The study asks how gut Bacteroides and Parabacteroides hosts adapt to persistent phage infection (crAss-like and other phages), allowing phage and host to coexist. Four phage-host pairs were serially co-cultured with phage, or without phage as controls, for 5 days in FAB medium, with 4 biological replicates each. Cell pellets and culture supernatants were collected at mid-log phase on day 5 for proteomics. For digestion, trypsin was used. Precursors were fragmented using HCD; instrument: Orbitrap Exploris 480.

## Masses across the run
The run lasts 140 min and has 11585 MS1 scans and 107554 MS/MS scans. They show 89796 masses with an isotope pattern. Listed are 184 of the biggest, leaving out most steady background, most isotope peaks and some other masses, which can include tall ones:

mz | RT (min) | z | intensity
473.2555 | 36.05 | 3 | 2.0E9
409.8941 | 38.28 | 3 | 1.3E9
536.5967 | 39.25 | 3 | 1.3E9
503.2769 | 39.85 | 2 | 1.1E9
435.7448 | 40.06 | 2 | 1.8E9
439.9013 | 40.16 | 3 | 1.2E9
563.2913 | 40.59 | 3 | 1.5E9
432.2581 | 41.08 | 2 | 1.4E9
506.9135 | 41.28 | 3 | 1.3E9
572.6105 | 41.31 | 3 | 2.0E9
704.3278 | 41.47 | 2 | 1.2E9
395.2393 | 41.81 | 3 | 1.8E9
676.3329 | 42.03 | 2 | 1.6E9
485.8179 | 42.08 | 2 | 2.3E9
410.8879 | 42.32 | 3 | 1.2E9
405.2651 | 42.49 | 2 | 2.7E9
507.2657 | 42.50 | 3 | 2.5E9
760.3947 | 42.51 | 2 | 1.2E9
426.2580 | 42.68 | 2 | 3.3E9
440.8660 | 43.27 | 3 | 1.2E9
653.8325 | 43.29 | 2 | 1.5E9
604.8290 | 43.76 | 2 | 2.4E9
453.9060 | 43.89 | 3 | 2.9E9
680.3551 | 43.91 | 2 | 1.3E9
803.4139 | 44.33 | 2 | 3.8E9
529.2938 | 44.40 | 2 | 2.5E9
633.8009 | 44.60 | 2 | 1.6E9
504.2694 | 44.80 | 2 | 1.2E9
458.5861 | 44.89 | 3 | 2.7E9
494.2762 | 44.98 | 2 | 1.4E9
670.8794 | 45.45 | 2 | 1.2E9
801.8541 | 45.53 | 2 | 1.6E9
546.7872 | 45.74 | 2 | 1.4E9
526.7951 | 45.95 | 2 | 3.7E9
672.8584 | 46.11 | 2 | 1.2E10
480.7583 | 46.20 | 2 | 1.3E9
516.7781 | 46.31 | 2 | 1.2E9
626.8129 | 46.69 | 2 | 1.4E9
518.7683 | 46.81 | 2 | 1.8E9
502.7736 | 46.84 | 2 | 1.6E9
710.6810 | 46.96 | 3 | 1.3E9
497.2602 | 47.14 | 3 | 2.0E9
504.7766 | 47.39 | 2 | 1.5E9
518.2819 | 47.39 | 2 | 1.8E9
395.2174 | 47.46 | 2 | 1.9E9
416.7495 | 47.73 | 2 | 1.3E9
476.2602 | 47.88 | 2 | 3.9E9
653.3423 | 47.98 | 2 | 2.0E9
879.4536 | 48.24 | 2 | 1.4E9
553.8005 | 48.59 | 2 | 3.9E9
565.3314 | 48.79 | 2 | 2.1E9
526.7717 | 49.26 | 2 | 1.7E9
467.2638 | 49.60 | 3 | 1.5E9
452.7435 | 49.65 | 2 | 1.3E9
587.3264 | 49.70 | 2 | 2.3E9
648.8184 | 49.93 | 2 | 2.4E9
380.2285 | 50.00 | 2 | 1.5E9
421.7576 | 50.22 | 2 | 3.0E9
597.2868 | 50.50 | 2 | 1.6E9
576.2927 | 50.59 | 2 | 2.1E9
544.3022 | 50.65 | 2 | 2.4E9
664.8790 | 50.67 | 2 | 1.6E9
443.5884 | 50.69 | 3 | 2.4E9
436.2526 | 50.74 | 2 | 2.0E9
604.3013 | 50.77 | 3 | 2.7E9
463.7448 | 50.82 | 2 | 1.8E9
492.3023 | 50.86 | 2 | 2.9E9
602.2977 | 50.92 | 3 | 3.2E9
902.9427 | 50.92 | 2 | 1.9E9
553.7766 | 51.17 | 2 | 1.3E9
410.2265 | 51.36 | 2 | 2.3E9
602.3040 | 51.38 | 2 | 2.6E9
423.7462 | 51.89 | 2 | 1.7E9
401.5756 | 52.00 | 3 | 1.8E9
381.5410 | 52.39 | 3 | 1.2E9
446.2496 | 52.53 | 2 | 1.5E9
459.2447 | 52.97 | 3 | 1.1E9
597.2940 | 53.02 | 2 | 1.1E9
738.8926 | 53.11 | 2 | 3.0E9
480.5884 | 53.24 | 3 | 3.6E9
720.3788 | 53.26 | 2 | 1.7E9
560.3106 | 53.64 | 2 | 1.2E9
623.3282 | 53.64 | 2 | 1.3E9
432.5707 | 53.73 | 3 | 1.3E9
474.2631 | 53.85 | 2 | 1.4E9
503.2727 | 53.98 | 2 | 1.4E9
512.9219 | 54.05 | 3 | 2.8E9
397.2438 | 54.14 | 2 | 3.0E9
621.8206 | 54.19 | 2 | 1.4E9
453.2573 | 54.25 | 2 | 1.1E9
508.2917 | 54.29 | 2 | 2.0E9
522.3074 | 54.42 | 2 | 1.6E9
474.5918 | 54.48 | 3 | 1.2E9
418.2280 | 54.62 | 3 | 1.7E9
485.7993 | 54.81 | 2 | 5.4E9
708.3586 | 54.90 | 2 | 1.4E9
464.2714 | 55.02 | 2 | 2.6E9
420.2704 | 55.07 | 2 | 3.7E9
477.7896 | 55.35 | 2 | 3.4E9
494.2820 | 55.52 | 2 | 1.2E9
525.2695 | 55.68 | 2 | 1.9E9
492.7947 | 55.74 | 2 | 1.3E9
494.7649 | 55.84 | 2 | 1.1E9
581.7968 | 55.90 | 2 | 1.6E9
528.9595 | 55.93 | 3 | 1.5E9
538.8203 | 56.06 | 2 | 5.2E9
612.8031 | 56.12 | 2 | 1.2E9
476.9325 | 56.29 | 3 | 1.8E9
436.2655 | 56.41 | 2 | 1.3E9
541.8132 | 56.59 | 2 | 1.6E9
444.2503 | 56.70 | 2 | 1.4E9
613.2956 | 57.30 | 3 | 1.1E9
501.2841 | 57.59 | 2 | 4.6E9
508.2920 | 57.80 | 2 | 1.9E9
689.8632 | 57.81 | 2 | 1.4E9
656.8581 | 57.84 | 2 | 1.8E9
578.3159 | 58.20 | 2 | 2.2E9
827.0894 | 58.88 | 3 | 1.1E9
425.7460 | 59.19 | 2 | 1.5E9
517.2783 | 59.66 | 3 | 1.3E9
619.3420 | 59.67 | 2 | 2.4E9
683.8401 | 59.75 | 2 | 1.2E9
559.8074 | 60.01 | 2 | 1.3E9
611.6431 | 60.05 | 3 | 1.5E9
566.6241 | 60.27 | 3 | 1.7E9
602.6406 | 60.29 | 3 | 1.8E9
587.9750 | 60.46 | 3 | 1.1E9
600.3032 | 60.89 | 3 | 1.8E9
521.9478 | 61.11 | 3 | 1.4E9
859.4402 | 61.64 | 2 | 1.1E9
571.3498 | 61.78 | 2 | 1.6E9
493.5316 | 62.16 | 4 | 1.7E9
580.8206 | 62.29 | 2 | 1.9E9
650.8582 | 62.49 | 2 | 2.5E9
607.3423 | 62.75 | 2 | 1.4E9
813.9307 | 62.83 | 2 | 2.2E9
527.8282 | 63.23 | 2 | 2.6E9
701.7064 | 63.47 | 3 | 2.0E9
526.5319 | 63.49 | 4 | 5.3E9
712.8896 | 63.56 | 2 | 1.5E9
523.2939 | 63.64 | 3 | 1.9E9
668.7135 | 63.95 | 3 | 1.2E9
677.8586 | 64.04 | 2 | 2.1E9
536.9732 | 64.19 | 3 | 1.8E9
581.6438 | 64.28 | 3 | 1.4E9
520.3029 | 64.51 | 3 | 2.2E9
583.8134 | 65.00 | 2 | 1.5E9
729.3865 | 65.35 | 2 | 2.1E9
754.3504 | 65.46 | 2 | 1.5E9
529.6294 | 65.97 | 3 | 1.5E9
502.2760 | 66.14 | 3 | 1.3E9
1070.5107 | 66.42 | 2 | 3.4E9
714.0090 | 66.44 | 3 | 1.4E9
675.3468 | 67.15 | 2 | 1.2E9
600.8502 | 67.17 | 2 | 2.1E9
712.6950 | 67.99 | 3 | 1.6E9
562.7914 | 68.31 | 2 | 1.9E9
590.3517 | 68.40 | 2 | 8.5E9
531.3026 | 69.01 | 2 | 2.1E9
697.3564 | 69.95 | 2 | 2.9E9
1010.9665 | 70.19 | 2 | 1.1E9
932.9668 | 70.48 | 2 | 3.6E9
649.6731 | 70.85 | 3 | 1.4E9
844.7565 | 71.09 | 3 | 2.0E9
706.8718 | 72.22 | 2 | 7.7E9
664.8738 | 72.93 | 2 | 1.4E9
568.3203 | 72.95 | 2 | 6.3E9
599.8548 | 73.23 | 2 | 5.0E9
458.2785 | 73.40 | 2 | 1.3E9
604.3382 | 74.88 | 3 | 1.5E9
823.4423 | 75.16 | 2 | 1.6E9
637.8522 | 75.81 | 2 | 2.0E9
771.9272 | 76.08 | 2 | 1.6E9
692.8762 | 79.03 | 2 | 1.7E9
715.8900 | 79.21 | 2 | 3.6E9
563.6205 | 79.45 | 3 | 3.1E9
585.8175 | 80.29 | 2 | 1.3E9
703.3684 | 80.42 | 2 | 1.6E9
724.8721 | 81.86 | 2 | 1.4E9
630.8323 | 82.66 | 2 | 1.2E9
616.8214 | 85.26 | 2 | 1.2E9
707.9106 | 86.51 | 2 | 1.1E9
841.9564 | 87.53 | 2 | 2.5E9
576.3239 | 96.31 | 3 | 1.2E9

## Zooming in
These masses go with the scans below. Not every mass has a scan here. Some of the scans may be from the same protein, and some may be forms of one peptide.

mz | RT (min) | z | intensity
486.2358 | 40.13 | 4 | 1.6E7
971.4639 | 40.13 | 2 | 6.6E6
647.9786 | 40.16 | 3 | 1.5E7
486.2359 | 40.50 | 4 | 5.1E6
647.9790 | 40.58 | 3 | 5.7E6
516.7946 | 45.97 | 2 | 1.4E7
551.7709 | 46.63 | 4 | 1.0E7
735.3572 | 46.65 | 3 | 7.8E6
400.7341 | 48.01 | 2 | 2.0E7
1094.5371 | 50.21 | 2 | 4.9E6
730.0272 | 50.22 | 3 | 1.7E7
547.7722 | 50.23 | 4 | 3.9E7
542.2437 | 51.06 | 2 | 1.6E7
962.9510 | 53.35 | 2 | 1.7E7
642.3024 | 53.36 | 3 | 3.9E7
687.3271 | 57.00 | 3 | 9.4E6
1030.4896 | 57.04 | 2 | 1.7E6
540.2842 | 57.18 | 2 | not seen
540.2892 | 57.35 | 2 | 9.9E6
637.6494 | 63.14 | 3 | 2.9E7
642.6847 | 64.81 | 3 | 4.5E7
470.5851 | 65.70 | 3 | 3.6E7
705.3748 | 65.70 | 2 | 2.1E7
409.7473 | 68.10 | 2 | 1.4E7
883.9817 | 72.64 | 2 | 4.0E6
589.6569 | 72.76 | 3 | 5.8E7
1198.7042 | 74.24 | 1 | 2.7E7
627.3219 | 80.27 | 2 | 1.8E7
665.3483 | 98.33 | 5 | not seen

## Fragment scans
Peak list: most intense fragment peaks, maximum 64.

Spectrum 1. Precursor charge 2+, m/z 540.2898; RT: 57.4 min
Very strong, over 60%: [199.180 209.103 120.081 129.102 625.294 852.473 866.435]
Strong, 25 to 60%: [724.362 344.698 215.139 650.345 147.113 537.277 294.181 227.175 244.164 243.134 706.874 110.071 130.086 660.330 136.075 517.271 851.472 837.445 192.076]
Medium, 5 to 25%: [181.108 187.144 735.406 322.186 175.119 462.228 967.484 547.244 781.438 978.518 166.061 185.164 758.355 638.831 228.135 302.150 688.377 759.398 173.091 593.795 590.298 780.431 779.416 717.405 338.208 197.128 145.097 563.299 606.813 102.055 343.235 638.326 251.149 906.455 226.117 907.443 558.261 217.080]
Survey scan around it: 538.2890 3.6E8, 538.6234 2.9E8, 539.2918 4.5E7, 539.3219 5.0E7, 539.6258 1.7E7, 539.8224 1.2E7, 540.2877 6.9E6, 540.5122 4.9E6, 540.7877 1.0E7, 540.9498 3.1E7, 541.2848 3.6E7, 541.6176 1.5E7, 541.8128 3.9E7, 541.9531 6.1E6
Match: ELIVYTEGR (0.99)
Source protein: S41 family peptidase (DWX27_11865, A0A3E4L2W5, Bacteroides intestinalis)
Interpreted peaks: 102.055 (a1); 136.075 (imm Y); 175.119 (y1); 215.139 (a2); 243.134 (b2); 338.208 (b3-H2O); 462.228 (y4); 625.294 (y5); 724.362 (y6); 837.445 (y7)

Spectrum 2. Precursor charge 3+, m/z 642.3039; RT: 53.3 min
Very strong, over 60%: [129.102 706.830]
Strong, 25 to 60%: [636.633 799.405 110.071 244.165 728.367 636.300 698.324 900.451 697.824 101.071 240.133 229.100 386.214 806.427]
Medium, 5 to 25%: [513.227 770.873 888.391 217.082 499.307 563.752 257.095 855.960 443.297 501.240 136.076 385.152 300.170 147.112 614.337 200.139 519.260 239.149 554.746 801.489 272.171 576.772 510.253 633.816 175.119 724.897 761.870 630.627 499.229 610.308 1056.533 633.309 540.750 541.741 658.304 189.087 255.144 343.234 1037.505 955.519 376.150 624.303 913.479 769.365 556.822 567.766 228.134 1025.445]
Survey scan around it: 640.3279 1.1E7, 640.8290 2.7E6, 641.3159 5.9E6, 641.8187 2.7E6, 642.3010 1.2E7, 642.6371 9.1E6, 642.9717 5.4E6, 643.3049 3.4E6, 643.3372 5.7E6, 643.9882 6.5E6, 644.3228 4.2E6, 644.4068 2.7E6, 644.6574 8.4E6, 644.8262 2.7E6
Match: C(cam)IQ(-nh3)KPYDHTANLDNPR (0.60)
Source protein: S41 family peptidase (DWX27_11865, A0A3E4L2W5, Bacteroides intestinalis), if the peptide is right
Interpreted peaks: 110.071 (imm H); 136.076 (imm Y); 175.119 (y1); 200.139 (int. NL-CO); 228.134 (int. NL); 240.133 (int. Q(-nh3)K); 255.144 (y2-NH3); 272.171 (y2); 376.150 (int. PYD); 385.152 (b3); 386.214 (y3); 501.240 (y4); 510.253 (y9-H2O++); 513.227 (b8++); 519.260 (y9++); 554.746 (b9-H2O++); 563.752 (b9++); 567.766 (y10-H2O++); 576.772 (y10++); 636.300 (precursor-H2O+++); 636.633 (precursor-NH3+++); 658.304 (y11++); 697.824 (y12-H2O++); 698.324 (y12-H2O++ 13C); 706.830 (y12++); 728.367 (y6); 761.870 (y13-H2O++); 770.873 (y13++); 799.405 (y7); 888.391 (b7); 900.451 (y8); 1025.445 (b8); 1037.505 (y9)

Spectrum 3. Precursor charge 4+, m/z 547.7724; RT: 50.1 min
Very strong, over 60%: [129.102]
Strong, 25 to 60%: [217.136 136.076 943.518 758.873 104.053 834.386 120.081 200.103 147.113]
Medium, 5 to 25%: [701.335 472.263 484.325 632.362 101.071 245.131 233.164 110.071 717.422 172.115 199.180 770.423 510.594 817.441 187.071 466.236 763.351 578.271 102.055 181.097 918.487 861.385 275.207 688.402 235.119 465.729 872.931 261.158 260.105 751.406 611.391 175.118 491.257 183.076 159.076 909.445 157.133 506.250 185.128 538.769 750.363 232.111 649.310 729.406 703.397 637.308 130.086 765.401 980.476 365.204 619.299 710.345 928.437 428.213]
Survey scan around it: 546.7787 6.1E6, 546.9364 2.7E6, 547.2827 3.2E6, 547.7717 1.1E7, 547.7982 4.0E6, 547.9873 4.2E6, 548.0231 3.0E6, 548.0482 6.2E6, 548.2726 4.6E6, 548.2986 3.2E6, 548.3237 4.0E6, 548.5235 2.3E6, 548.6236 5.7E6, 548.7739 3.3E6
Match: MLAQLDPHSTYNNAEEVKK (0.99)
Source protein: S41 family peptidase (DWX27_11865, A0A3E4L2W5, Bacteroides intestinalis)
Interpreted peaks: 101.071 (imm Q); 102.055 (imm E); 104.053 (imm M); 110.071 (imm H); 129.102 (y1-H2O); 130.086 (y1-NH3); 136.076 (imm Y); 147.113 (y1); 217.136 (a2); 245.131 (b2); 275.207 (y2); 428.213 (y11+++); 506.250 (y13+++); 632.362 (y5); 701.335 (y12-H2O++); 703.397 (y6); 710.345 (y12++); 750.363 (y13-NH3++); 758.873 (y13++); 817.441 (y7); 872.931 (y15++); 928.437 (y16-NH3++)

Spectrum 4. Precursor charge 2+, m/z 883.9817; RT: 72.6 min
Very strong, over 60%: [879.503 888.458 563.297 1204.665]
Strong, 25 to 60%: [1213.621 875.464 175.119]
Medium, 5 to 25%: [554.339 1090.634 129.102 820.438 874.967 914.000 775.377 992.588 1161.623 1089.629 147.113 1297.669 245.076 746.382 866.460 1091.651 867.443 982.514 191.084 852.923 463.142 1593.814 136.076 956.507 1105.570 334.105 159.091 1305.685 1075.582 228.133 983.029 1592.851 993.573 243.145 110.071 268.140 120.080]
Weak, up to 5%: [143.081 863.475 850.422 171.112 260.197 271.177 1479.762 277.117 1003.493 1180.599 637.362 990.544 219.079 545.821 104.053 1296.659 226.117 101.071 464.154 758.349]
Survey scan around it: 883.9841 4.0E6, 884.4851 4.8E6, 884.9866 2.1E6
Match: GLVQRPIDLPDGSMIR (0.99)
Source protein: S41 family peptidase (DWX27_11865, A0A3E4L2W5, Bacteroides intestinalis)
Interpreted peaks: 101.071 (imm Q); 104.053 (imm M); 171.112 (b2); 175.119 (y1); 191.084 (int. SM-CO); 219.079 (int. SM); 228.133 (int. VQ); 271.177 (y2-NH3); 554.339 (b5); 563.297 (y5); 758.349 (y7-NH3); 775.377 (y7); 875.464 (precursor-NH3++); 879.503 (b8); 888.458 (y8); 992.588 (b9); 1003.493 (y9); 1204.665 (b11); 1213.621 (y11); 1479.762 (b14); 1592.851 (b15)

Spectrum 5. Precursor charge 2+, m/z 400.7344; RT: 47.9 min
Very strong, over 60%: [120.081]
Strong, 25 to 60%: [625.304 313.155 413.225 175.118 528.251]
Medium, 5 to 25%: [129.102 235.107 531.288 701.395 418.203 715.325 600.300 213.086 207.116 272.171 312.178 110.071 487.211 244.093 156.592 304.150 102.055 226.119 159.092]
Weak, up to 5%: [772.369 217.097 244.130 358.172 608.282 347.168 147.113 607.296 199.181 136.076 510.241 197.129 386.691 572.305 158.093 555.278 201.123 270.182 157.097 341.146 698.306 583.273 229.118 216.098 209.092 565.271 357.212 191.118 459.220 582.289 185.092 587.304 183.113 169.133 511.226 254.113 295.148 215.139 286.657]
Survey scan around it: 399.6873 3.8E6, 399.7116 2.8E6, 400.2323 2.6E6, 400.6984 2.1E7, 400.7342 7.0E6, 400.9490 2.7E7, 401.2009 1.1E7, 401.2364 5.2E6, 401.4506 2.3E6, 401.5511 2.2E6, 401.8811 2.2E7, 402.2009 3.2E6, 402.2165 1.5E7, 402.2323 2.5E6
Match: VGILAGDR (0.99)
Source protein: S41 family peptidase (DWX27_11865, A0A3E4L2W5, Bacteroides intestinalis)
Interpreted peaks: 129.102 (a2); 157.097 (b2); 158.093 (y1-NH3); 175.118 (y1); 270.182 (b3); 347.168 (y3); 418.203 (y4); 531.288 (y5); 701.395 (y7)
Apparently also in the isolation window: IDKNEIDFPDTHR, charge 4, m/z 400.70; its peaks: 229.118 (b2); 312.178 (y2); 357.212 (b3); 413.225 (y3); 528.251 (y4); 600.300 (b5); 625.304 (y5); 772.369 (y6)

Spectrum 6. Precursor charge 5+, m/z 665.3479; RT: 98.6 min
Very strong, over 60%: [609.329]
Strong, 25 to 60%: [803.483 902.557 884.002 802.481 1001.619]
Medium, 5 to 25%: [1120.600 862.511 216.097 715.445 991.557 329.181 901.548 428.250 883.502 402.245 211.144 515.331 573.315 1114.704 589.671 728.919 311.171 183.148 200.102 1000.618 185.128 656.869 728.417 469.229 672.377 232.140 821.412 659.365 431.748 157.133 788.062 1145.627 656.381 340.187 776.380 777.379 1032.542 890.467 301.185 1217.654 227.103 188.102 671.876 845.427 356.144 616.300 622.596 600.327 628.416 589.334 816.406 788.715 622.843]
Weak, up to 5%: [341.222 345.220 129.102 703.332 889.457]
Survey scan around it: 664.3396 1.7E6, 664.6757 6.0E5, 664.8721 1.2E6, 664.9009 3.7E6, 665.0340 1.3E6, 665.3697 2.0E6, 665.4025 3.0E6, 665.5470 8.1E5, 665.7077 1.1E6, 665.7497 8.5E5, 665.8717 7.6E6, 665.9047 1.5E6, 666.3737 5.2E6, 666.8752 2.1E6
Match: no peptide assigned

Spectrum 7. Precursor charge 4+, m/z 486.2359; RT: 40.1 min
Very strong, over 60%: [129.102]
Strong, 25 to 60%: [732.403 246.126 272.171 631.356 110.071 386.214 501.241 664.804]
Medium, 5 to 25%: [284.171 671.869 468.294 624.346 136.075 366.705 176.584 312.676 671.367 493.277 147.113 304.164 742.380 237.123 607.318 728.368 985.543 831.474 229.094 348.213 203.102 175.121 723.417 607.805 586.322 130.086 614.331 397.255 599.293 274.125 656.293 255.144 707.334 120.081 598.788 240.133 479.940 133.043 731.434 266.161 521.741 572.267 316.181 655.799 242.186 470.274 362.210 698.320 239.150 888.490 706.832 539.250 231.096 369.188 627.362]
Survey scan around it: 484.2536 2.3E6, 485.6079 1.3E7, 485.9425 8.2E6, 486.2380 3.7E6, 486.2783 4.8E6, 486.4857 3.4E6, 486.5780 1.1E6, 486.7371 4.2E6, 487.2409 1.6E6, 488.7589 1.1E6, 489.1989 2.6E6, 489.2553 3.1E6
Match: C(cam)IQKPYDHTANLDNPR (0.99)
Source protein: S41 family peptidase (DWX27_11865, A0A3E4L2W5, Bacteroides intestinalis)
Interpreted peaks: 110.071 (imm H); 133.043 (a1); 136.075 (imm Y); 175.121 (y1); 246.126 (a2); 255.144 (y2-NH3); 272.171 (y2); 274.125 (b2); 369.188 (y3-NH3); 386.214 (y3); 501.241 (y4); 521.741 (b8++); 572.267 (b9++); 614.331 (y5); 655.799 (b11-H2O++); 656.293 (b11-NH3++); 664.804 (b11++); 698.320 (y12-NH3++); 706.832 (y12++); 707.334 (y12++ 13C); 728.368 (y6)
Apparently also in the isolation window: IKNNPGVTYALHK, charge 3, m/z 485.61; its peaks: 147.113 (y1); 242.186 (b2); 284.171 (y2); 397.255 (y3); 468.294 (y4); 470.274 (b4); 624.346 (b6); 631.356 (y5); 723.417 (b7); 732.403 (y6); 831.474 (y7); 888.490 (y8); 985.543 (y9)

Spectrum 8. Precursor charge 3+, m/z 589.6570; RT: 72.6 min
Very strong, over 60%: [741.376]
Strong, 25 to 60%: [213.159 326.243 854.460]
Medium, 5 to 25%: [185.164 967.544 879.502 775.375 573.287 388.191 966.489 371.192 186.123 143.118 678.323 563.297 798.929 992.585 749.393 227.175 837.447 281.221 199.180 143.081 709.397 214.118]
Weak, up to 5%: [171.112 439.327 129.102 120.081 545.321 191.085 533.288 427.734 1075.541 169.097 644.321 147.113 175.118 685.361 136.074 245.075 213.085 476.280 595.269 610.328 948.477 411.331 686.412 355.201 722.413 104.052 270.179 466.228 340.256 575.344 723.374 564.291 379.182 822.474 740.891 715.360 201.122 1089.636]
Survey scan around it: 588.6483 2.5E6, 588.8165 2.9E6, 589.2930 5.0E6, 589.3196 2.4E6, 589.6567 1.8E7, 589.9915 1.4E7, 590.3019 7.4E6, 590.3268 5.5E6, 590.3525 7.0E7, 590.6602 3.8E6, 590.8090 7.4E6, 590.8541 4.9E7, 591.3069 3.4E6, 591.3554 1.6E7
The same neutral mass as scan 4, at another charge and at about the same time. The peaks in common include scan 4's b2, b8, b9, y1, y5 and y7.
Match: GLVQRPIDLPDGSMIR (0.99)
Source protein: S41 family peptidase (DWX27_11865, A0A3E4L2W5, Bacteroides intestinalis)
Interpreted peaks: 104.052 (imm M); 143.118 (a2); 171.112 (b2); 175.118 (y1); 270.179 (b3); 379.182 (y7-H2O++); 388.191 (y7++); 545.321 (b10++); 563.297 (y5); 678.323 (y6); 685.361 (y12++); 749.393 (y13++); 775.375 (y7); 798.929 (y14++); 879.502 (b8); 992.585 (b9); 1089.636 (b10)
Apparently also in the isolation window: VLILPAPAEEK, charge 2, m/z 590.35; its peaks: 147.113 (y1); 213.159 (b2); 326.243 (b3); 439.327 (b4); 573.287 (y5); 644.321 (y6); 741.376 (y7); 854.460 (y8); 967.544 (y9)

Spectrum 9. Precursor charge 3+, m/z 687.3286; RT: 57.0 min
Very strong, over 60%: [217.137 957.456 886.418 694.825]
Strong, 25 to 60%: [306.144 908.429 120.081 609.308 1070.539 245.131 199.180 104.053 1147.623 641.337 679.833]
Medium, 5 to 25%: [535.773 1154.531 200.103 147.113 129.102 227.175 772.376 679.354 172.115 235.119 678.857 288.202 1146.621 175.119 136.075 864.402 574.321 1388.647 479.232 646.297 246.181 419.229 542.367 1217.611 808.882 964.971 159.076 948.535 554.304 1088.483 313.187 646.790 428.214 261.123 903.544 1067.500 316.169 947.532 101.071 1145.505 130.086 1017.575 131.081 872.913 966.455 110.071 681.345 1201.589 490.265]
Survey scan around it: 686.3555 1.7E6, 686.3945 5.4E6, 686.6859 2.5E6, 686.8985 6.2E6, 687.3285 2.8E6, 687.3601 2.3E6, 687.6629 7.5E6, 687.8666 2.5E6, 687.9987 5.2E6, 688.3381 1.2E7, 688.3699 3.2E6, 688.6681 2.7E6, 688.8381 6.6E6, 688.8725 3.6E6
Against scan 3, this peptide measures about 128.10 Da lighter. Shared peaks include scan 3's b2 and y1. Shifted by that mass, divided by the ion's charge: that scan's y12++ to 646.297 (y11++ here), y13++ to 694.825 (y12++ here), y15++ to 808.882 (y14++ here).
Match: MLAQLDPHSTYNNAEEVK (0.99)
Source protein: S41 family peptidase (DWX27_11865, A0A3E4L2W5, Bacteroides intestinalis)
Interpreted peaks: 101.071 (imm Q); 104.053 (imm M); 110.071 (imm H); 129.102 (y1-H2O); 130.086 (y1-NH3); 136.075 (imm Y); 147.113 (y1); 200.103 (int. AQ); 217.137 (a2); 235.119 (int. PH); 245.131 (b2); 246.181 (y2); 313.187 (int. LAQ); 316.169 (b3); 428.214 (int. AQLD); 646.297 (y11++); 694.825 (y12++); 808.882 (y14++); 864.402 (y15-NH3++); 872.913 (y15++); 908.429 (y16++); 964.971 (y17++); 966.455 (y8); 1067.500 (y9); 1154.531 (y10); 1388.647 (y12)

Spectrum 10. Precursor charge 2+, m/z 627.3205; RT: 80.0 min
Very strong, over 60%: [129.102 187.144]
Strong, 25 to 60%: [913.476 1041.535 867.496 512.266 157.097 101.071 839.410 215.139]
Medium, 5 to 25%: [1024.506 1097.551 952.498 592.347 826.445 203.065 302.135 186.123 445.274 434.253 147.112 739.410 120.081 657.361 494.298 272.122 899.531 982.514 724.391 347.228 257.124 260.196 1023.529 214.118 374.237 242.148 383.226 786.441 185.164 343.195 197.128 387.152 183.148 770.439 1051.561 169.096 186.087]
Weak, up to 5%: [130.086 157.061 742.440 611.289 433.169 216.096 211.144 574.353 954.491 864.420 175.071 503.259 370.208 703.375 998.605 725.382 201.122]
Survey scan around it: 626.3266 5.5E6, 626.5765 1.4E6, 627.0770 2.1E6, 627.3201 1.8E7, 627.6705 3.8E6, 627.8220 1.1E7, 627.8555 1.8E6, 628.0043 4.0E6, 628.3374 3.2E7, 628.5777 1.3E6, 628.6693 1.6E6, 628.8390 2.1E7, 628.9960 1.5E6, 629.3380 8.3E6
Match: GVDDPLYFTVK (0.90)
Source protein: S41 family peptidase (DWX27_11865, A0A3E4L2W5, Bacteroides intestinalis)
Interpreted peaks: 120.081 (imm F); 129.102 (a2); 130.086 (y1-NH3); 147.112 (y1); 157.097 (b2); 272.122 (b3); 347.228 (y3); 387.152 (b4); 434.253 (y7++); 494.298 (y4); 657.361 (y5); 770.439 (y6); 867.496 (y7); 982.514 (y8); 1097.551 (y9)

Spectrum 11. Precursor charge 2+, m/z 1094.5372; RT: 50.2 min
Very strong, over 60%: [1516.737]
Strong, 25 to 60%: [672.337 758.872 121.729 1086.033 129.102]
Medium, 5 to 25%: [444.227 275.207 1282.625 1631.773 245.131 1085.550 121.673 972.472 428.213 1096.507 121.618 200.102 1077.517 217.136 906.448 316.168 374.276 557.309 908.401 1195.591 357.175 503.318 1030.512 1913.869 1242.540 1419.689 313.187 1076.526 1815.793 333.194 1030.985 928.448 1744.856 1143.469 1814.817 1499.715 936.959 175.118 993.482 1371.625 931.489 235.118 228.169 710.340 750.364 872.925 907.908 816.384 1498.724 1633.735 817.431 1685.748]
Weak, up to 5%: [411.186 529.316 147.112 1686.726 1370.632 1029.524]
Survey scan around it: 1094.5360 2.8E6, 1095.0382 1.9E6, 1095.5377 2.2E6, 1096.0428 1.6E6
Same neutral mass as scan 3, in a different charge state and at about the same time. Recurring here: scan 3's b2, y1, y2, y7, y12++, y13++ and y15++.
Match: MLAQLDPHSTYNNAEEVKK (0.99)
Source protein: S41 family peptidase (DWX27_11865, A0A3E4L2W5, Bacteroides intestinalis)
Interpreted peaks: 129.102 (y1-H2O); 147.112 (y1); 200.102 (int. AQ); 217.136 (a2); 228.169 (int. VK); 235.118 (int. PH); 245.131 (b2); 275.207 (y2); 313.187 (int. LAQ); 316.168 (b3); 357.175 (int. QLD); 374.276 (y3); 428.213 (int. AQLD); 444.227 (b4); 503.318 (y4); 529.316 (a5); 557.309 (b5); 672.337 (b6); 710.340 (y12++); 750.364 (y13-NH3++); 758.872 (y13++); 816.384 (y14++); 817.431 (y7); 872.925 (y15++); 906.448 (b8); 907.908 (b16++); 928.448 (y16-NH3++); 931.489 (y8); 936.959 (y16++); 972.472 (y17++); 993.482 (b9); 1076.526 (b10-H2O); 1086.033 (precursor-NH3++); 1195.591 (y10); 1282.625 (y11); 1371.625 (b12); 1419.689 (y12); 1498.724 (y13-H2O); 1499.715 (y13-NH3); 1516.737 (y13); 1631.773 (y14); 1685.748 (b15); 1744.856 (y15); 1814.817 (b16); 1913.869 (b17)

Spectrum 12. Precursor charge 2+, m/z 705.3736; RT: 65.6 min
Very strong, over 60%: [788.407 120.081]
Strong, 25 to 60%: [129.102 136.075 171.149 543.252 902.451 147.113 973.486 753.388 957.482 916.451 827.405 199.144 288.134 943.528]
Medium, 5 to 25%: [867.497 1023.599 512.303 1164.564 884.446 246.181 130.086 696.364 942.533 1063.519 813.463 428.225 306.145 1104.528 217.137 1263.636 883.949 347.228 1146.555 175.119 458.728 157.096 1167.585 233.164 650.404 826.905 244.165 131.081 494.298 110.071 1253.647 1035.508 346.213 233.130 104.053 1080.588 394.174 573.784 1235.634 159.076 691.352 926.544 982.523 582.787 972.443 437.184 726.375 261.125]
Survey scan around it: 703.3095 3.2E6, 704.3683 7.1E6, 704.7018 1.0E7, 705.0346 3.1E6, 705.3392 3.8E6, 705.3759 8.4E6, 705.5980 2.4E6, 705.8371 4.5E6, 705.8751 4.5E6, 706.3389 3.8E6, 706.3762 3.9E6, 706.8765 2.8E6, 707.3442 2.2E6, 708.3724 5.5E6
Relative to scan 10, the neutral mass is about 156.11 Da heavier. Recurring here: scan 10's y1, y3, y4, y7 and y8. Moved by the same mass: scan 10's b3 to 428.225 (b4 here), b4 to 543.252 (b5 here), y9 to 1253.647 (y11 here).
Match: RGVDDPLYFTVK (0.99)
Source protein: S41 family peptidase (DWX27_11865, A0A3E4L2W5, Bacteroides intestinalis)
Interpreted peaks: 120.081 (imm F); 129.102 (y1-H2O); 130.086 (y1-NH3); 136.075 (imm Y); 147.113 (y1); 157.096 (int. GV); 246.181 (y2); 347.228 (y3); 428.225 (b4); 458.728 (b8++); 494.298 (y4); 543.252 (b5); 573.784 (b10-H2O++); 582.787 (b10++); 696.364 (precursor-H2O++); 753.388 (b7); 867.497 (y7); 916.451 (b8); 982.523 (y8); 1063.519 (b9); 1146.555 (b10-H2O); 1164.564 (b10); 1235.634 (y11-H2O); 1253.647 (y11); 1263.636 (b11)
Apparently also in the isolation window: ASFMANPSMINAR, charge 2, m/z 705.34; its peaks: 159.076 (b2); 175.119 (y1); 306.145 (b3); 437.184 (b4); 691.352 (y6); 788.407 (y7); 902.451 (y8); 973.486 (y9); 1104.528 (y10)

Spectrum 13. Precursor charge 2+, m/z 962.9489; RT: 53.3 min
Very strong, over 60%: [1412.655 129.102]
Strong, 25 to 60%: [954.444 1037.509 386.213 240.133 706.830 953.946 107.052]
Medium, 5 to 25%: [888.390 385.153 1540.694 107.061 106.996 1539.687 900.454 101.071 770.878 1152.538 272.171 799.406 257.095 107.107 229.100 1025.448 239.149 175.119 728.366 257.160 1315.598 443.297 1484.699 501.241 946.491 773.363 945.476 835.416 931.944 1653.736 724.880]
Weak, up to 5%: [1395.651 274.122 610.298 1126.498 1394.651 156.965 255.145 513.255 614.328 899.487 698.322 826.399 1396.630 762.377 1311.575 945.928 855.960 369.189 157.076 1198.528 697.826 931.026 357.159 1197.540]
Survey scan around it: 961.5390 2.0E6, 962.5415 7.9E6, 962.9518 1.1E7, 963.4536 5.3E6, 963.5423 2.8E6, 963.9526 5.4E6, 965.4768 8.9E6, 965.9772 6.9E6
Against scan 7, this peptide measures about 17.03 Da lighter. Recurring here: that scan's y1, y2, y3, y4, y5, y6 and y12++. Moved by the same mass: scan 7's b2 to 257.095.
Match: C(pyrocam)IQKPYDHTANLDNPR (0.75)
Source protein: S41 family peptidase (DWX27_11865, A0A3E4L2W5, Bacteroides intestinalis), if the peptide is right
Interpreted peaks: 101.071 (imm Q); 175.119 (y1); 229.100 (a2); 255.145 (y2-NH3); 257.095 (b2); 257.160 (int. QK); 272.171 (y2); 357.159 (a3); 369.189 (y3-NH3); 385.153 (b3); 386.213 (y3); 501.241 (y4); 610.298 (b5); 614.328 (y5); 697.826 (y12-H2O++); 698.322 (y12-NH3++); 706.830 (y12++); 728.366 (y6); 770.878 (y13++); 773.363 (b6); 799.406 (y7); 826.399 (y14-NH3++); 888.390 (b7); 900.454 (y8); 953.946 (precursor-H2O++); 954.444 (precursor-NH3++); 1025.448 (b8); 1037.509 (y9); 1126.498 (b9); 1152.538 (y10); 1197.540 (b10); 1311.575 (b11); 1315.598 (y11); 1394.651 (y12-H2O); 1395.651 (y12-H2O 13C); 1412.655 (y12); 1539.687 (b13); 1540.694 (b13 13C); 1653.736 (b14)

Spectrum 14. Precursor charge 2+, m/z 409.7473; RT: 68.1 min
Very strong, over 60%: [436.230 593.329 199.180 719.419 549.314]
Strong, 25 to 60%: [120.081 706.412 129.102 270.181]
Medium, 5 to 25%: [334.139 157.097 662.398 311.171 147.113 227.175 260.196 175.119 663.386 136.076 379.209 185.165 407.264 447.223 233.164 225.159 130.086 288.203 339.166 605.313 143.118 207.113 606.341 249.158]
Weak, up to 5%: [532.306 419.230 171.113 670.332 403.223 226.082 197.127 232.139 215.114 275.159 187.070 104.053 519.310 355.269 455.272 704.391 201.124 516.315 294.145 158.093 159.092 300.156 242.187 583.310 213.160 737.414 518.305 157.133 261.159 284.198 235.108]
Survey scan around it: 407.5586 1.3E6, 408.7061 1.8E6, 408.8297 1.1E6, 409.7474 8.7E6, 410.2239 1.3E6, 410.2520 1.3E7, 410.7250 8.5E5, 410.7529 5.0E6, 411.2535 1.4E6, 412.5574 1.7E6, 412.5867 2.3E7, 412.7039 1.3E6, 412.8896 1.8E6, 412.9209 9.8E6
Match: VGLIGFGR (0.90); VGIIGFGR (0.10)
The I/L forms fit the peaks equally well.
Source protein: Inositol 2-dehydrogenase (iolG_2, A0A6N2WUM9, Bacteroides intestinalis)
Interpreted peaks, taking the likeliest candidate: 120.081 (imm F); 129.102 (a2); 143.118 (int. GL-CO); 157.097 (b2); 158.093 (y1-NH3); 171.113 (int. GL); 175.119 (y1); 199.180 (int. LI-CO); 215.114 (y2-NH3); 227.175 (int. LI); 232.139 (y2); 242.187 (a3); 270.181 (b3); 275.159 (y5++); 284.198 (int. GLI); 379.209 (y3); 436.230 (y4); 549.314 (y5); 662.398 (y6); 719.419 (y7)

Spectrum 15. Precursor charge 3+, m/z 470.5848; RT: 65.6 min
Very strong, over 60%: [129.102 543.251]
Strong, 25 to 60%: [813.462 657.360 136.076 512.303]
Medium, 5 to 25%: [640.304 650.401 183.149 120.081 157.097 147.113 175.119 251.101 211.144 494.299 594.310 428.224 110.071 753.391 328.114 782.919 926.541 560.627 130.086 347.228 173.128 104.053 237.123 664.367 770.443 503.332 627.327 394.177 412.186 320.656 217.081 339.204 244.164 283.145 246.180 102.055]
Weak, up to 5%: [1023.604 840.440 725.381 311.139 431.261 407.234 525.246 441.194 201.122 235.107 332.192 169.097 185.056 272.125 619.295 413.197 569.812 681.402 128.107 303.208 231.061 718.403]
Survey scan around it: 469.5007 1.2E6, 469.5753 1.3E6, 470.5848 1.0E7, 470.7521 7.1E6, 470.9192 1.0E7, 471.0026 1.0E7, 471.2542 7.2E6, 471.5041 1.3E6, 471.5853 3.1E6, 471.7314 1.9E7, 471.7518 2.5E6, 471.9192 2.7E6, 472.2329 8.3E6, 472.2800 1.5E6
The same neutral mass as scan 12, at another charge and at about the same time. The peaks in common include that scan's b4, b5, b7, y1, y2, y3 and y4.
Match: RGVDDPLYFTVK (0.99)
Source protein: S41 family peptidase (DWX27_11865, A0A3E4L2W5, Bacteroides intestinalis)
Interpreted peaks: 120.081 (imm F); 129.102 (y1-H2O); 130.086 (y1-NH3); 136.076 (imm Y); 147.113 (y1); 246.180 (y2); 272.125 (int. GVD); 320.656 (b6++); 328.114 (int. DDP); 347.228 (y3); 394.177 (int. YFT-H2O); 412.186 (int. YFT); 428.224 (b4); 441.194 (int. DDPL); 494.299 (y4); 525.246 (b5-H2O); 543.251 (b5); 627.327 (y11++); 640.304 (b6); 657.360 (y5); 753.391 (b7); 770.443 (y6)

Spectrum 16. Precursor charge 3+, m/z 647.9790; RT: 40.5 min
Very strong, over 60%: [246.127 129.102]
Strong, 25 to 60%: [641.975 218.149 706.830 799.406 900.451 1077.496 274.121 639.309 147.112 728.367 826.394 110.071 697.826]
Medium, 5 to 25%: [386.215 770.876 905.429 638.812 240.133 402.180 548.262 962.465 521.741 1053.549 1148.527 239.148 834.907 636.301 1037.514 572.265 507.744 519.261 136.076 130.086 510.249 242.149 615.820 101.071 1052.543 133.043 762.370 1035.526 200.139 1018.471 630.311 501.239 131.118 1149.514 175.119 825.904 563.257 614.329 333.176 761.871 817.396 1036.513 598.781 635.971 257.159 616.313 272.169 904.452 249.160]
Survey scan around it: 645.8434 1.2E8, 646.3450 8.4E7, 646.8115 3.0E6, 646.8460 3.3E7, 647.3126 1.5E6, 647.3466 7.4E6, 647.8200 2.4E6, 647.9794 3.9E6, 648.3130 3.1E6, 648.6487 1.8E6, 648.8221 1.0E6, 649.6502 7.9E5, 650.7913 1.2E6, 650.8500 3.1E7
Same neutral mass as scan 7, in a different charge state and at about the same time. Shared peaks include that scan's b9++, y1, y2, y3, y4, y5, y6 and y12++.
Match: C(cam)IQKPYDHTANLDNPR (0.99)
Source protein: S41 family peptidase (DWX27_11865, A0A3E4L2W5, Bacteroides intestinalis)
Interpreted peaks: 101.071 (imm Q); 110.071 (imm H); 133.043 (a1); 136.076 (imm Y); 175.119 (y1); 242.149 (int. IQ); 246.127 (a2); 257.159 (int. QK); 272.169 (y2); 274.121 (b2); 386.215 (y3); 402.180 (b3); 501.239 (y4); 510.249 (y9-H2O++); 519.261 (y9++); 521.741 (b8++); 563.257 (b9-H2O++); 572.265 (b9++); 598.781 (b10-H2O++); 614.329 (y5); 641.975 (precursor-H2O+++); 697.826 (y12-H2O++); 706.830 (y12++); 728.367 (y6); 761.871 (y13-H2O++); 762.370 (y13-NH3++); 770.876 (y13++); 799.406 (y7); 825.904 (y14-H2O++); 826.394 (y14-NH3++); 834.907 (y14++); 900.451 (y8); 1037.514 (y9)

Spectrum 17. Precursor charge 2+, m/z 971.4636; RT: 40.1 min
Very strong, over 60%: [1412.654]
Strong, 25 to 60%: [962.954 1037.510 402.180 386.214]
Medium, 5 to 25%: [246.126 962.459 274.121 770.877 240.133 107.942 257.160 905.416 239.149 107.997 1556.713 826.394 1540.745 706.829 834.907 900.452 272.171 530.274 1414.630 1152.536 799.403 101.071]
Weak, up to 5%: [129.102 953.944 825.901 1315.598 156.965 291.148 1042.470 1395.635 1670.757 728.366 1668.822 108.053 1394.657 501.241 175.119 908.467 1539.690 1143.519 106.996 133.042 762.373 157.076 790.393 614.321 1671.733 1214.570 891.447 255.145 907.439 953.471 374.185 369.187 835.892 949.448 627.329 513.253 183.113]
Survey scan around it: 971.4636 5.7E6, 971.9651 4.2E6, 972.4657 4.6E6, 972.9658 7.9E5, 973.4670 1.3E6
Same neutral mass as scan 7, in a different charge state and at about the same time. Recurring here: that scan's b2, y1, y2, y3, y4, y5, y6 and y12++.
Match: C(cam)IQKPYDHTANLDNPR (0.99)
Source protein: S41 family peptidase (DWX27_11865, A0A3E4L2W5, Bacteroides intestinalis)
Interpreted peaks: 101.071 (imm Q); 133.042 (a1); 175.119 (y1); 246.126 (a2); 255.145 (y2-NH3); 257.160 (int. QK); 272.171 (y2); 274.121 (b2); 369.187 (y3-NH3); 374.185 (a3); 386.214 (y3); 402.180 (b3); 501.241 (y4); 513.253 (b4-NH3); 530.274 (b4); 614.321 (y5); 627.329 (b5); 706.829 (y12++); 728.366 (y6); 770.877 (y13++); 790.393 (b6); 799.403 (y7); 825.901 (y14-H2O++); 826.394 (y14-NH3++); 834.907 (y14++); 891.447 (y15++); 900.452 (y8); 905.416 (b7); 962.459 (precursor-H2O++); 962.954 (precursor-NH3++); 1037.510 (y9); 1042.470 (b8); 1143.519 (b9); 1152.536 (y10); 1214.570 (b10); 1315.598 (y11); 1395.635 (y12-NH3); 1412.654 (y12); 1539.690 (b13-NH3); 1540.745 (y13); 1556.713 (b13); 1670.757 (b14)

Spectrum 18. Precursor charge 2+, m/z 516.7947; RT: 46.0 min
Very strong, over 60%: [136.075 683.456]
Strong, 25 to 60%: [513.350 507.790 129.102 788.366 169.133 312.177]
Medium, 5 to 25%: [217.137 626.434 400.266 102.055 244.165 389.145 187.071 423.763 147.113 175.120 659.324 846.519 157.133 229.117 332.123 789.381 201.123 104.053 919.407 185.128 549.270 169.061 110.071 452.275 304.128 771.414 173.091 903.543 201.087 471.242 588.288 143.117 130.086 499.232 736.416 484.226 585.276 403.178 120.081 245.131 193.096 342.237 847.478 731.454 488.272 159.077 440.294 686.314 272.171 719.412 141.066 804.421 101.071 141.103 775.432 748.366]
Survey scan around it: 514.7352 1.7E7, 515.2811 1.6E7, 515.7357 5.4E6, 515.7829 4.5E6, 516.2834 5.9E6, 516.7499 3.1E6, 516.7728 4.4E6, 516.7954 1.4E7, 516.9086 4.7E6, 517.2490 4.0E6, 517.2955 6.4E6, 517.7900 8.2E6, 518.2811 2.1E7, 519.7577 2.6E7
Match: EGYGLLRPK (0.99)
Source protein: Inositol 2-dehydrogenase (iolG_2, A0A6N2WUM9, Bacteroides intestinalis)
Interpreted peaks: 102.055 (a1); 129.102 (y1-H2O); 130.086 (y1-NH3); 136.075 (imm Y); 147.113 (y1); 159.077 (a2); 169.061 (b2-H2O); 187.071 (b2); 244.165 (y2); 332.123 (b3-H2O); 389.145 (b4-H2O); 400.266 (y3); 423.763 (y7++); 452.275 (y8++); 507.790 (precursor-H2O++); 513.350 (y4); 626.434 (y5); 683.456 (y6); 771.414 (b7-H2O); 846.519 (y7); 903.543 (y8)
Apparently also in the isolation window: LMEAFEHR, charge 2, m/z 516.75; its peaks: 175.120 (y1); 245.131 (b2); 312.177 (y2); 588.288 (y4); 659.324 (y5); 788.366 (y6); 919.407 (y7)

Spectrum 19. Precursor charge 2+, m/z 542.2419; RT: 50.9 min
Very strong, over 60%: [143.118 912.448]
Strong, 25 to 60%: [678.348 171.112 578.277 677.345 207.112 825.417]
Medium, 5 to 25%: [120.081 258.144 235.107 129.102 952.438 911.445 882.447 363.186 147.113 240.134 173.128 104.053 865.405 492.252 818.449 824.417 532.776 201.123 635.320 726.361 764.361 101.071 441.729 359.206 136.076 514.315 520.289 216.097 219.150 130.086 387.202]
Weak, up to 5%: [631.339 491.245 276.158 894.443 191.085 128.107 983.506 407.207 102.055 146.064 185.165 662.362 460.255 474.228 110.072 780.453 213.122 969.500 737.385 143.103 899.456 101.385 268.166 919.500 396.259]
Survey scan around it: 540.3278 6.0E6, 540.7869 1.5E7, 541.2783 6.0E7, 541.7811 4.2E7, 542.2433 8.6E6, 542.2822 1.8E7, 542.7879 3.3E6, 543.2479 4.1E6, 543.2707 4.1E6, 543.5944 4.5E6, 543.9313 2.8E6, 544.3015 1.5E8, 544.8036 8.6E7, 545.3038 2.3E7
Match: MSTEDIMTR (0.90)
Source protein: S41 family peptidase (DWX27_11865, A0A3E4L2W5, Bacteroides intestinalis)
Interpreted peaks: 102.055 (imm E); 104.053 (imm M); 191.085 (a2); 407.207 (y3); 520.289 (y4); 635.320 (y5); 764.361 (y6); 865.405 (y7); 952.438 (y8)
Apparently also in the isolation window: GLSFVSQSEK, charge 2, m/z 541.28; its peaks: 147.113 (y1); 171.112 (b2); 258.144 (b3); 363.186 (y3); 491.245 (y4); 578.277 (y5); 677.345 (y6); 824.417 (y7); 911.445 (y8)

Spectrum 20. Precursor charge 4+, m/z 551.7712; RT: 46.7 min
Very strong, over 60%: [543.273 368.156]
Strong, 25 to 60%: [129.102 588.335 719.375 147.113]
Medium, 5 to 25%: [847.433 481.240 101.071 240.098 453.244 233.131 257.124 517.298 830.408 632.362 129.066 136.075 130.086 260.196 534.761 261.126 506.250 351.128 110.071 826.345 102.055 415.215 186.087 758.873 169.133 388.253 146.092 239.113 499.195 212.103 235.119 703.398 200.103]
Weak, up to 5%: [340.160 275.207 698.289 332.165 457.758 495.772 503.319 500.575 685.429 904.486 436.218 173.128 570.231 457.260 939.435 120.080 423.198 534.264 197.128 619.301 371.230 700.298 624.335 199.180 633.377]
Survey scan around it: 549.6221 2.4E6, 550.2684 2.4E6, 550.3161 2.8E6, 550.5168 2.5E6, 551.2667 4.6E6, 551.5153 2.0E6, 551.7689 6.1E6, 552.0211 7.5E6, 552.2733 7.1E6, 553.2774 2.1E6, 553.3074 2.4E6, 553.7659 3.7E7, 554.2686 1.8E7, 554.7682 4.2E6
Against scan 3, this peptide measures about 16.00 Da heavier. The peaks in common include that scan's y1, y2, y5, y6, y13++ and y13+++. Shifted by that mass: that scan's b2 to 261.126.
Match: M(ox)LAQLDPHSTYNNAEEVKK (0.90)
Source protein: S41 family peptidase (DWX27_11865, A0A3E4L2W5, Bacteroides intestinalis)
Interpreted peaks: 101.071 (imm Q); 102.055 (imm E); 110.071 (imm H); 129.102 (y1-H2O); 130.086 (y1-NH3); 136.075 (imm Y); 147.113 (y1); 197.128 (b2-CH4SO); 233.131 (a2); 261.126 (b2); 275.207 (y2); 332.165 (b3); 503.319 (y4); 506.250 (y13+++); 624.335 (b6-CH4SO); 632.362 (y5); 703.398 (y6); 758.873 (y13++)

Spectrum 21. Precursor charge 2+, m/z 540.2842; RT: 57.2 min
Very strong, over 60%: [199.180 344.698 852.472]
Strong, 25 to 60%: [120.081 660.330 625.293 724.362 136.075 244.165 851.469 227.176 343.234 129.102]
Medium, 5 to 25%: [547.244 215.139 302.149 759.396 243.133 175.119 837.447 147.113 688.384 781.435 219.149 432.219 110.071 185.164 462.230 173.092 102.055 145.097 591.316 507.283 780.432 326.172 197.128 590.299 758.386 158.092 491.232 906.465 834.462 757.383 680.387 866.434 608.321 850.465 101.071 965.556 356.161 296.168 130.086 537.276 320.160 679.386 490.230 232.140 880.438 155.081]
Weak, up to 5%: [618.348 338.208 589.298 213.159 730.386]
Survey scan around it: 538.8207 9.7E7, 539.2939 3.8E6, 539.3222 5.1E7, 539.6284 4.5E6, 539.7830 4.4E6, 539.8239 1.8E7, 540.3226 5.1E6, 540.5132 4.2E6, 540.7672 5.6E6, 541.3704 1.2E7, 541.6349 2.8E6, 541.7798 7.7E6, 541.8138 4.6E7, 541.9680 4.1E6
The same precursor as scan 1 and at about the same time. The peaks in common include that scan's b2, y1, y4, y5, y6 and y7.
Match: ELIVYTEGR (0.90)
Source protein: S41 family peptidase (DWX27_11865, A0A3E4L2W5, Bacteroides intestinalis)
Interpreted peaks: 102.055 (a1); 136.075 (imm Y); 158.092 (y1-NH3); 175.119 (y1); 215.139 (a2); 232.140 (y2); 243.133 (b2); 338.208 (b3-H2O); 462.230 (y4); 618.348 (b5); 625.293 (y5); 724.362 (y6); 837.447 (y7)

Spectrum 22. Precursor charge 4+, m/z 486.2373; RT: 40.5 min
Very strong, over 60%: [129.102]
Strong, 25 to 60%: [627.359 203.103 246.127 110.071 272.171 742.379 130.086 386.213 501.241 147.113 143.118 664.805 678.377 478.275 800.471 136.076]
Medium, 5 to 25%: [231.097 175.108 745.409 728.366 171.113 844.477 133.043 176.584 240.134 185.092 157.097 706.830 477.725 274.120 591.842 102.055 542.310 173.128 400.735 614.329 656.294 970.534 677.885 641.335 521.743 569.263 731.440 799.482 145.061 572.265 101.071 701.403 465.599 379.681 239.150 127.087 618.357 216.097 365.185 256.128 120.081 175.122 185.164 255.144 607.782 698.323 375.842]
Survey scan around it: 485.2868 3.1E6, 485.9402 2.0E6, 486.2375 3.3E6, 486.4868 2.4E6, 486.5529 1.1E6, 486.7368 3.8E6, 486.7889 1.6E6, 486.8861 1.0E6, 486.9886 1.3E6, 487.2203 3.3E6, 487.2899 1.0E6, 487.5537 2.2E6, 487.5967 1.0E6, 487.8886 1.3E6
Same neutral mass as scan 16, at another charge and at about the same time. Shared peaks include that scan's b8++, b9++, y2, y3, y4, y5, y6 and y12++.
Match: C(cam)IQKPYDHTANLDNPR (0.99)
Source protein: S41 family peptidase (DWX27_11865, A0A3E4L2W5, Bacteroides intestinalis)
Interpreted peaks: 101.071 (imm Q); 110.071 (imm H); 133.043 (a1); 136.076 (imm Y); 246.127 (a2); 255.144 (y2-NH3); 272.171 (y2); 274.120 (b2); 386.213 (y3); 501.241 (y4); 521.743 (b8++); 572.265 (b9++); 607.782 (b10++); 614.329 (y5); 656.294 (b11-NH3++); 664.805 (b11++); 698.323 (y12-NH3++); 706.830 (y12++); 728.366 (y6)

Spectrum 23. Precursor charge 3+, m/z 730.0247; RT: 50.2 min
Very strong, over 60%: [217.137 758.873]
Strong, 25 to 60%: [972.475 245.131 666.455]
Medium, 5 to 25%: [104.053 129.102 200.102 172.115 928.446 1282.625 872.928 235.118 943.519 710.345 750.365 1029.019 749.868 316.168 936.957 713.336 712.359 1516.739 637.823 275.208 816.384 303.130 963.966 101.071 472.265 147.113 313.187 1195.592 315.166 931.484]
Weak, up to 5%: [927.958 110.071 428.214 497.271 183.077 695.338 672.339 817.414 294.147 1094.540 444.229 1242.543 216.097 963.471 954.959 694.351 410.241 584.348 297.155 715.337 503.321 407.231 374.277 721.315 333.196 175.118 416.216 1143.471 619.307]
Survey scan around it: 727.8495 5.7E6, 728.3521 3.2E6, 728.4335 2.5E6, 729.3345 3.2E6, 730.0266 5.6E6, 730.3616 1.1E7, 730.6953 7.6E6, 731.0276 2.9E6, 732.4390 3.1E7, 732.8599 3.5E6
The same neutral mass as scan 11, at another charge and at about the same time. The peaks in common include scan 11's y11, y12++, y13, y13++, y14++, y15++, y16++ and y17++.
Match: MLAQLDPHSTYNNAEEVKK (0.99)
Source protein: S41 family peptidase (DWX27_11865, A0A3E4L2W5, Bacteroides intestinalis)
Interpreted peaks: 101.071 (imm Q); 104.053 (imm M); 110.071 (imm H); 129.102 (y1-H2O); 147.113 (y1); 200.102 (int. AQ); 217.137 (a2); 235.118 (int. PH); 245.131 (b2); 275.208 (y2); 313.187 (int. LAQ); 316.168 (b3); 374.277 (y3); 428.214 (int. AQLD); 444.229 (b4); 503.321 (y4); 672.339 (b6); 710.345 (y12++); 749.868 (y13-H2O++); 750.365 (y13-NH3++); 758.873 (y13++); 816.384 (y14++); 872.928 (y15++); 927.958 (y16-H2O++); 928.446 (y16-NH3++); 931.484 (y8); 936.957 (y16++); 963.471 (y17-H2O++); 963.966 (y17-NH3++); 972.475 (y17++); 1029.019 (y18++); 1094.540 (precursor++); 1195.592 (y10); 1282.625 (y11); 1516.739 (y13)

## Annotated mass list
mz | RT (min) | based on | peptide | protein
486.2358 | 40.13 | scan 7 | C(cam)IQKPYDHTANLDNPR | S41 family peptidase (A0A3E4L2W5)
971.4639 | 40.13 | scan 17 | C(cam)IQKPYDHTANLDNPR | S41 family peptidase (A0A3E4L2W5)
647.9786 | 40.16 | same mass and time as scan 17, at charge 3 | C(cam)IQKPYDHTANLDNPR | S41 family peptidase (A0A3E4L2W5)
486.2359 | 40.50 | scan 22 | C(cam)IQKPYDHTANLDNPR | S41 family peptidase (A0A3E4L2W5)
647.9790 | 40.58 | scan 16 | C(cam)IQKPYDHTANLDNPR | S41 family peptidase (A0A3E4L2W5)
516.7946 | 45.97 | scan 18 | EGYGLLRPK | Inositol 2-dehydrogenase (A0A6N2WUM9)
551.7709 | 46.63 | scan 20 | M(ox)LAQLDPHSTYNNAEEVKK | S41 family peptidase (A0A3E4L2W5)
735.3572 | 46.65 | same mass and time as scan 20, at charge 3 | M(ox)LAQLDPHSTYNNAEEVKK | S41 family peptidase (A0A3E4L2W5)
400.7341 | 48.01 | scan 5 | VGILAGDR | S41 family peptidase (A0A3E4L2W5)
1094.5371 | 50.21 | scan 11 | MLAQLDPHSTYNNAEEVKK | S41 family peptidase (A0A3E4L2W5)
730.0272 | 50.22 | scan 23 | MLAQLDPHSTYNNAEEVKK | S41 family peptidase (A0A3E4L2W5)
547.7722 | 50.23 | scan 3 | MLAQLDPHSTYNNAEEVKK | S41 family peptidase (A0A3E4L2W5)
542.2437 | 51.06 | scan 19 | MSTEDIMTR | S41 family peptidase (A0A3E4L2W5)
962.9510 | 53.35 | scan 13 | C(pyrocam)IQKPYDHTANLDNPR (uncertain) | S41 family peptidase (A0A3E4L2W5), if the peptide is right
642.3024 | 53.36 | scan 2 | C(cam)IQ(-nh3)KPYDHTANLDNPR (uncertain) | S41 family peptidase (A0A3E4L2W5), if the peptide is right
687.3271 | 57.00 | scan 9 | MLAQLDPHSTYNNAEEVK | S41 family peptidase (A0A3E4L2W5)
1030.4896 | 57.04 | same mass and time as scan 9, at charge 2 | MLAQLDPHSTYNNAEEVK | S41 family peptidase (A0A3E4L2W5)
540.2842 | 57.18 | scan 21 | ELIVYTEGR | S41 family peptidase (A0A3E4L2W5)
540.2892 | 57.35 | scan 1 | ELIVYTEGR | S41 family peptidase (A0A3E4L2W5)
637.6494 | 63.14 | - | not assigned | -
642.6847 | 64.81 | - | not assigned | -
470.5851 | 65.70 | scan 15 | RGVDDPLYFTVK | S41 family peptidase (A0A3E4L2W5)
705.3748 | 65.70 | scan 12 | RGVDDPLYFTVK | S41 family peptidase (A0A3E4L2W5)
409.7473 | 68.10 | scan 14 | VGLIGFGR | Inositol 2-dehydrogenase (A0A6N2WUM9)
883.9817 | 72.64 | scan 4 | GLVQRPIDLPDGSMIR | S41 family peptidase (A0A3E4L2W5)
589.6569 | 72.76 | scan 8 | GLVQRPIDLPDGSMIR | S41 family peptidase (A0A3E4L2W5)
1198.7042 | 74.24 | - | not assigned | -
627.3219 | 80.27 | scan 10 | GVDDPLYFTVK | S41 family peptidase (A0A3E4L2W5)
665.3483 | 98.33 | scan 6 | not assigned | -

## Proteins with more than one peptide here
- Scans 1, 3, 4, 5, 7, 8, 9, 10, 11, 12, 15, 16, 17, 19, 20, 21, 22 and 23: 9 peptides of S41 family peptidase (DWX27_11865, A0A3E4L2W5, Bacteroides intestinalis). These scans cover residues 60-78, 115-122, 136-144, 160-171, 248-256, 312-327 and 340-355 of its 542 residues. Scans 2 and 13 may belong here too.
- Scans 14 and 18: 2 peptides of Inositol 2-dehydrogenase (iolG_2, A0A6N2WUM9, Bacteroides intestinalis). These scans cover residues 5-12 and 347-355 of its 359 residues.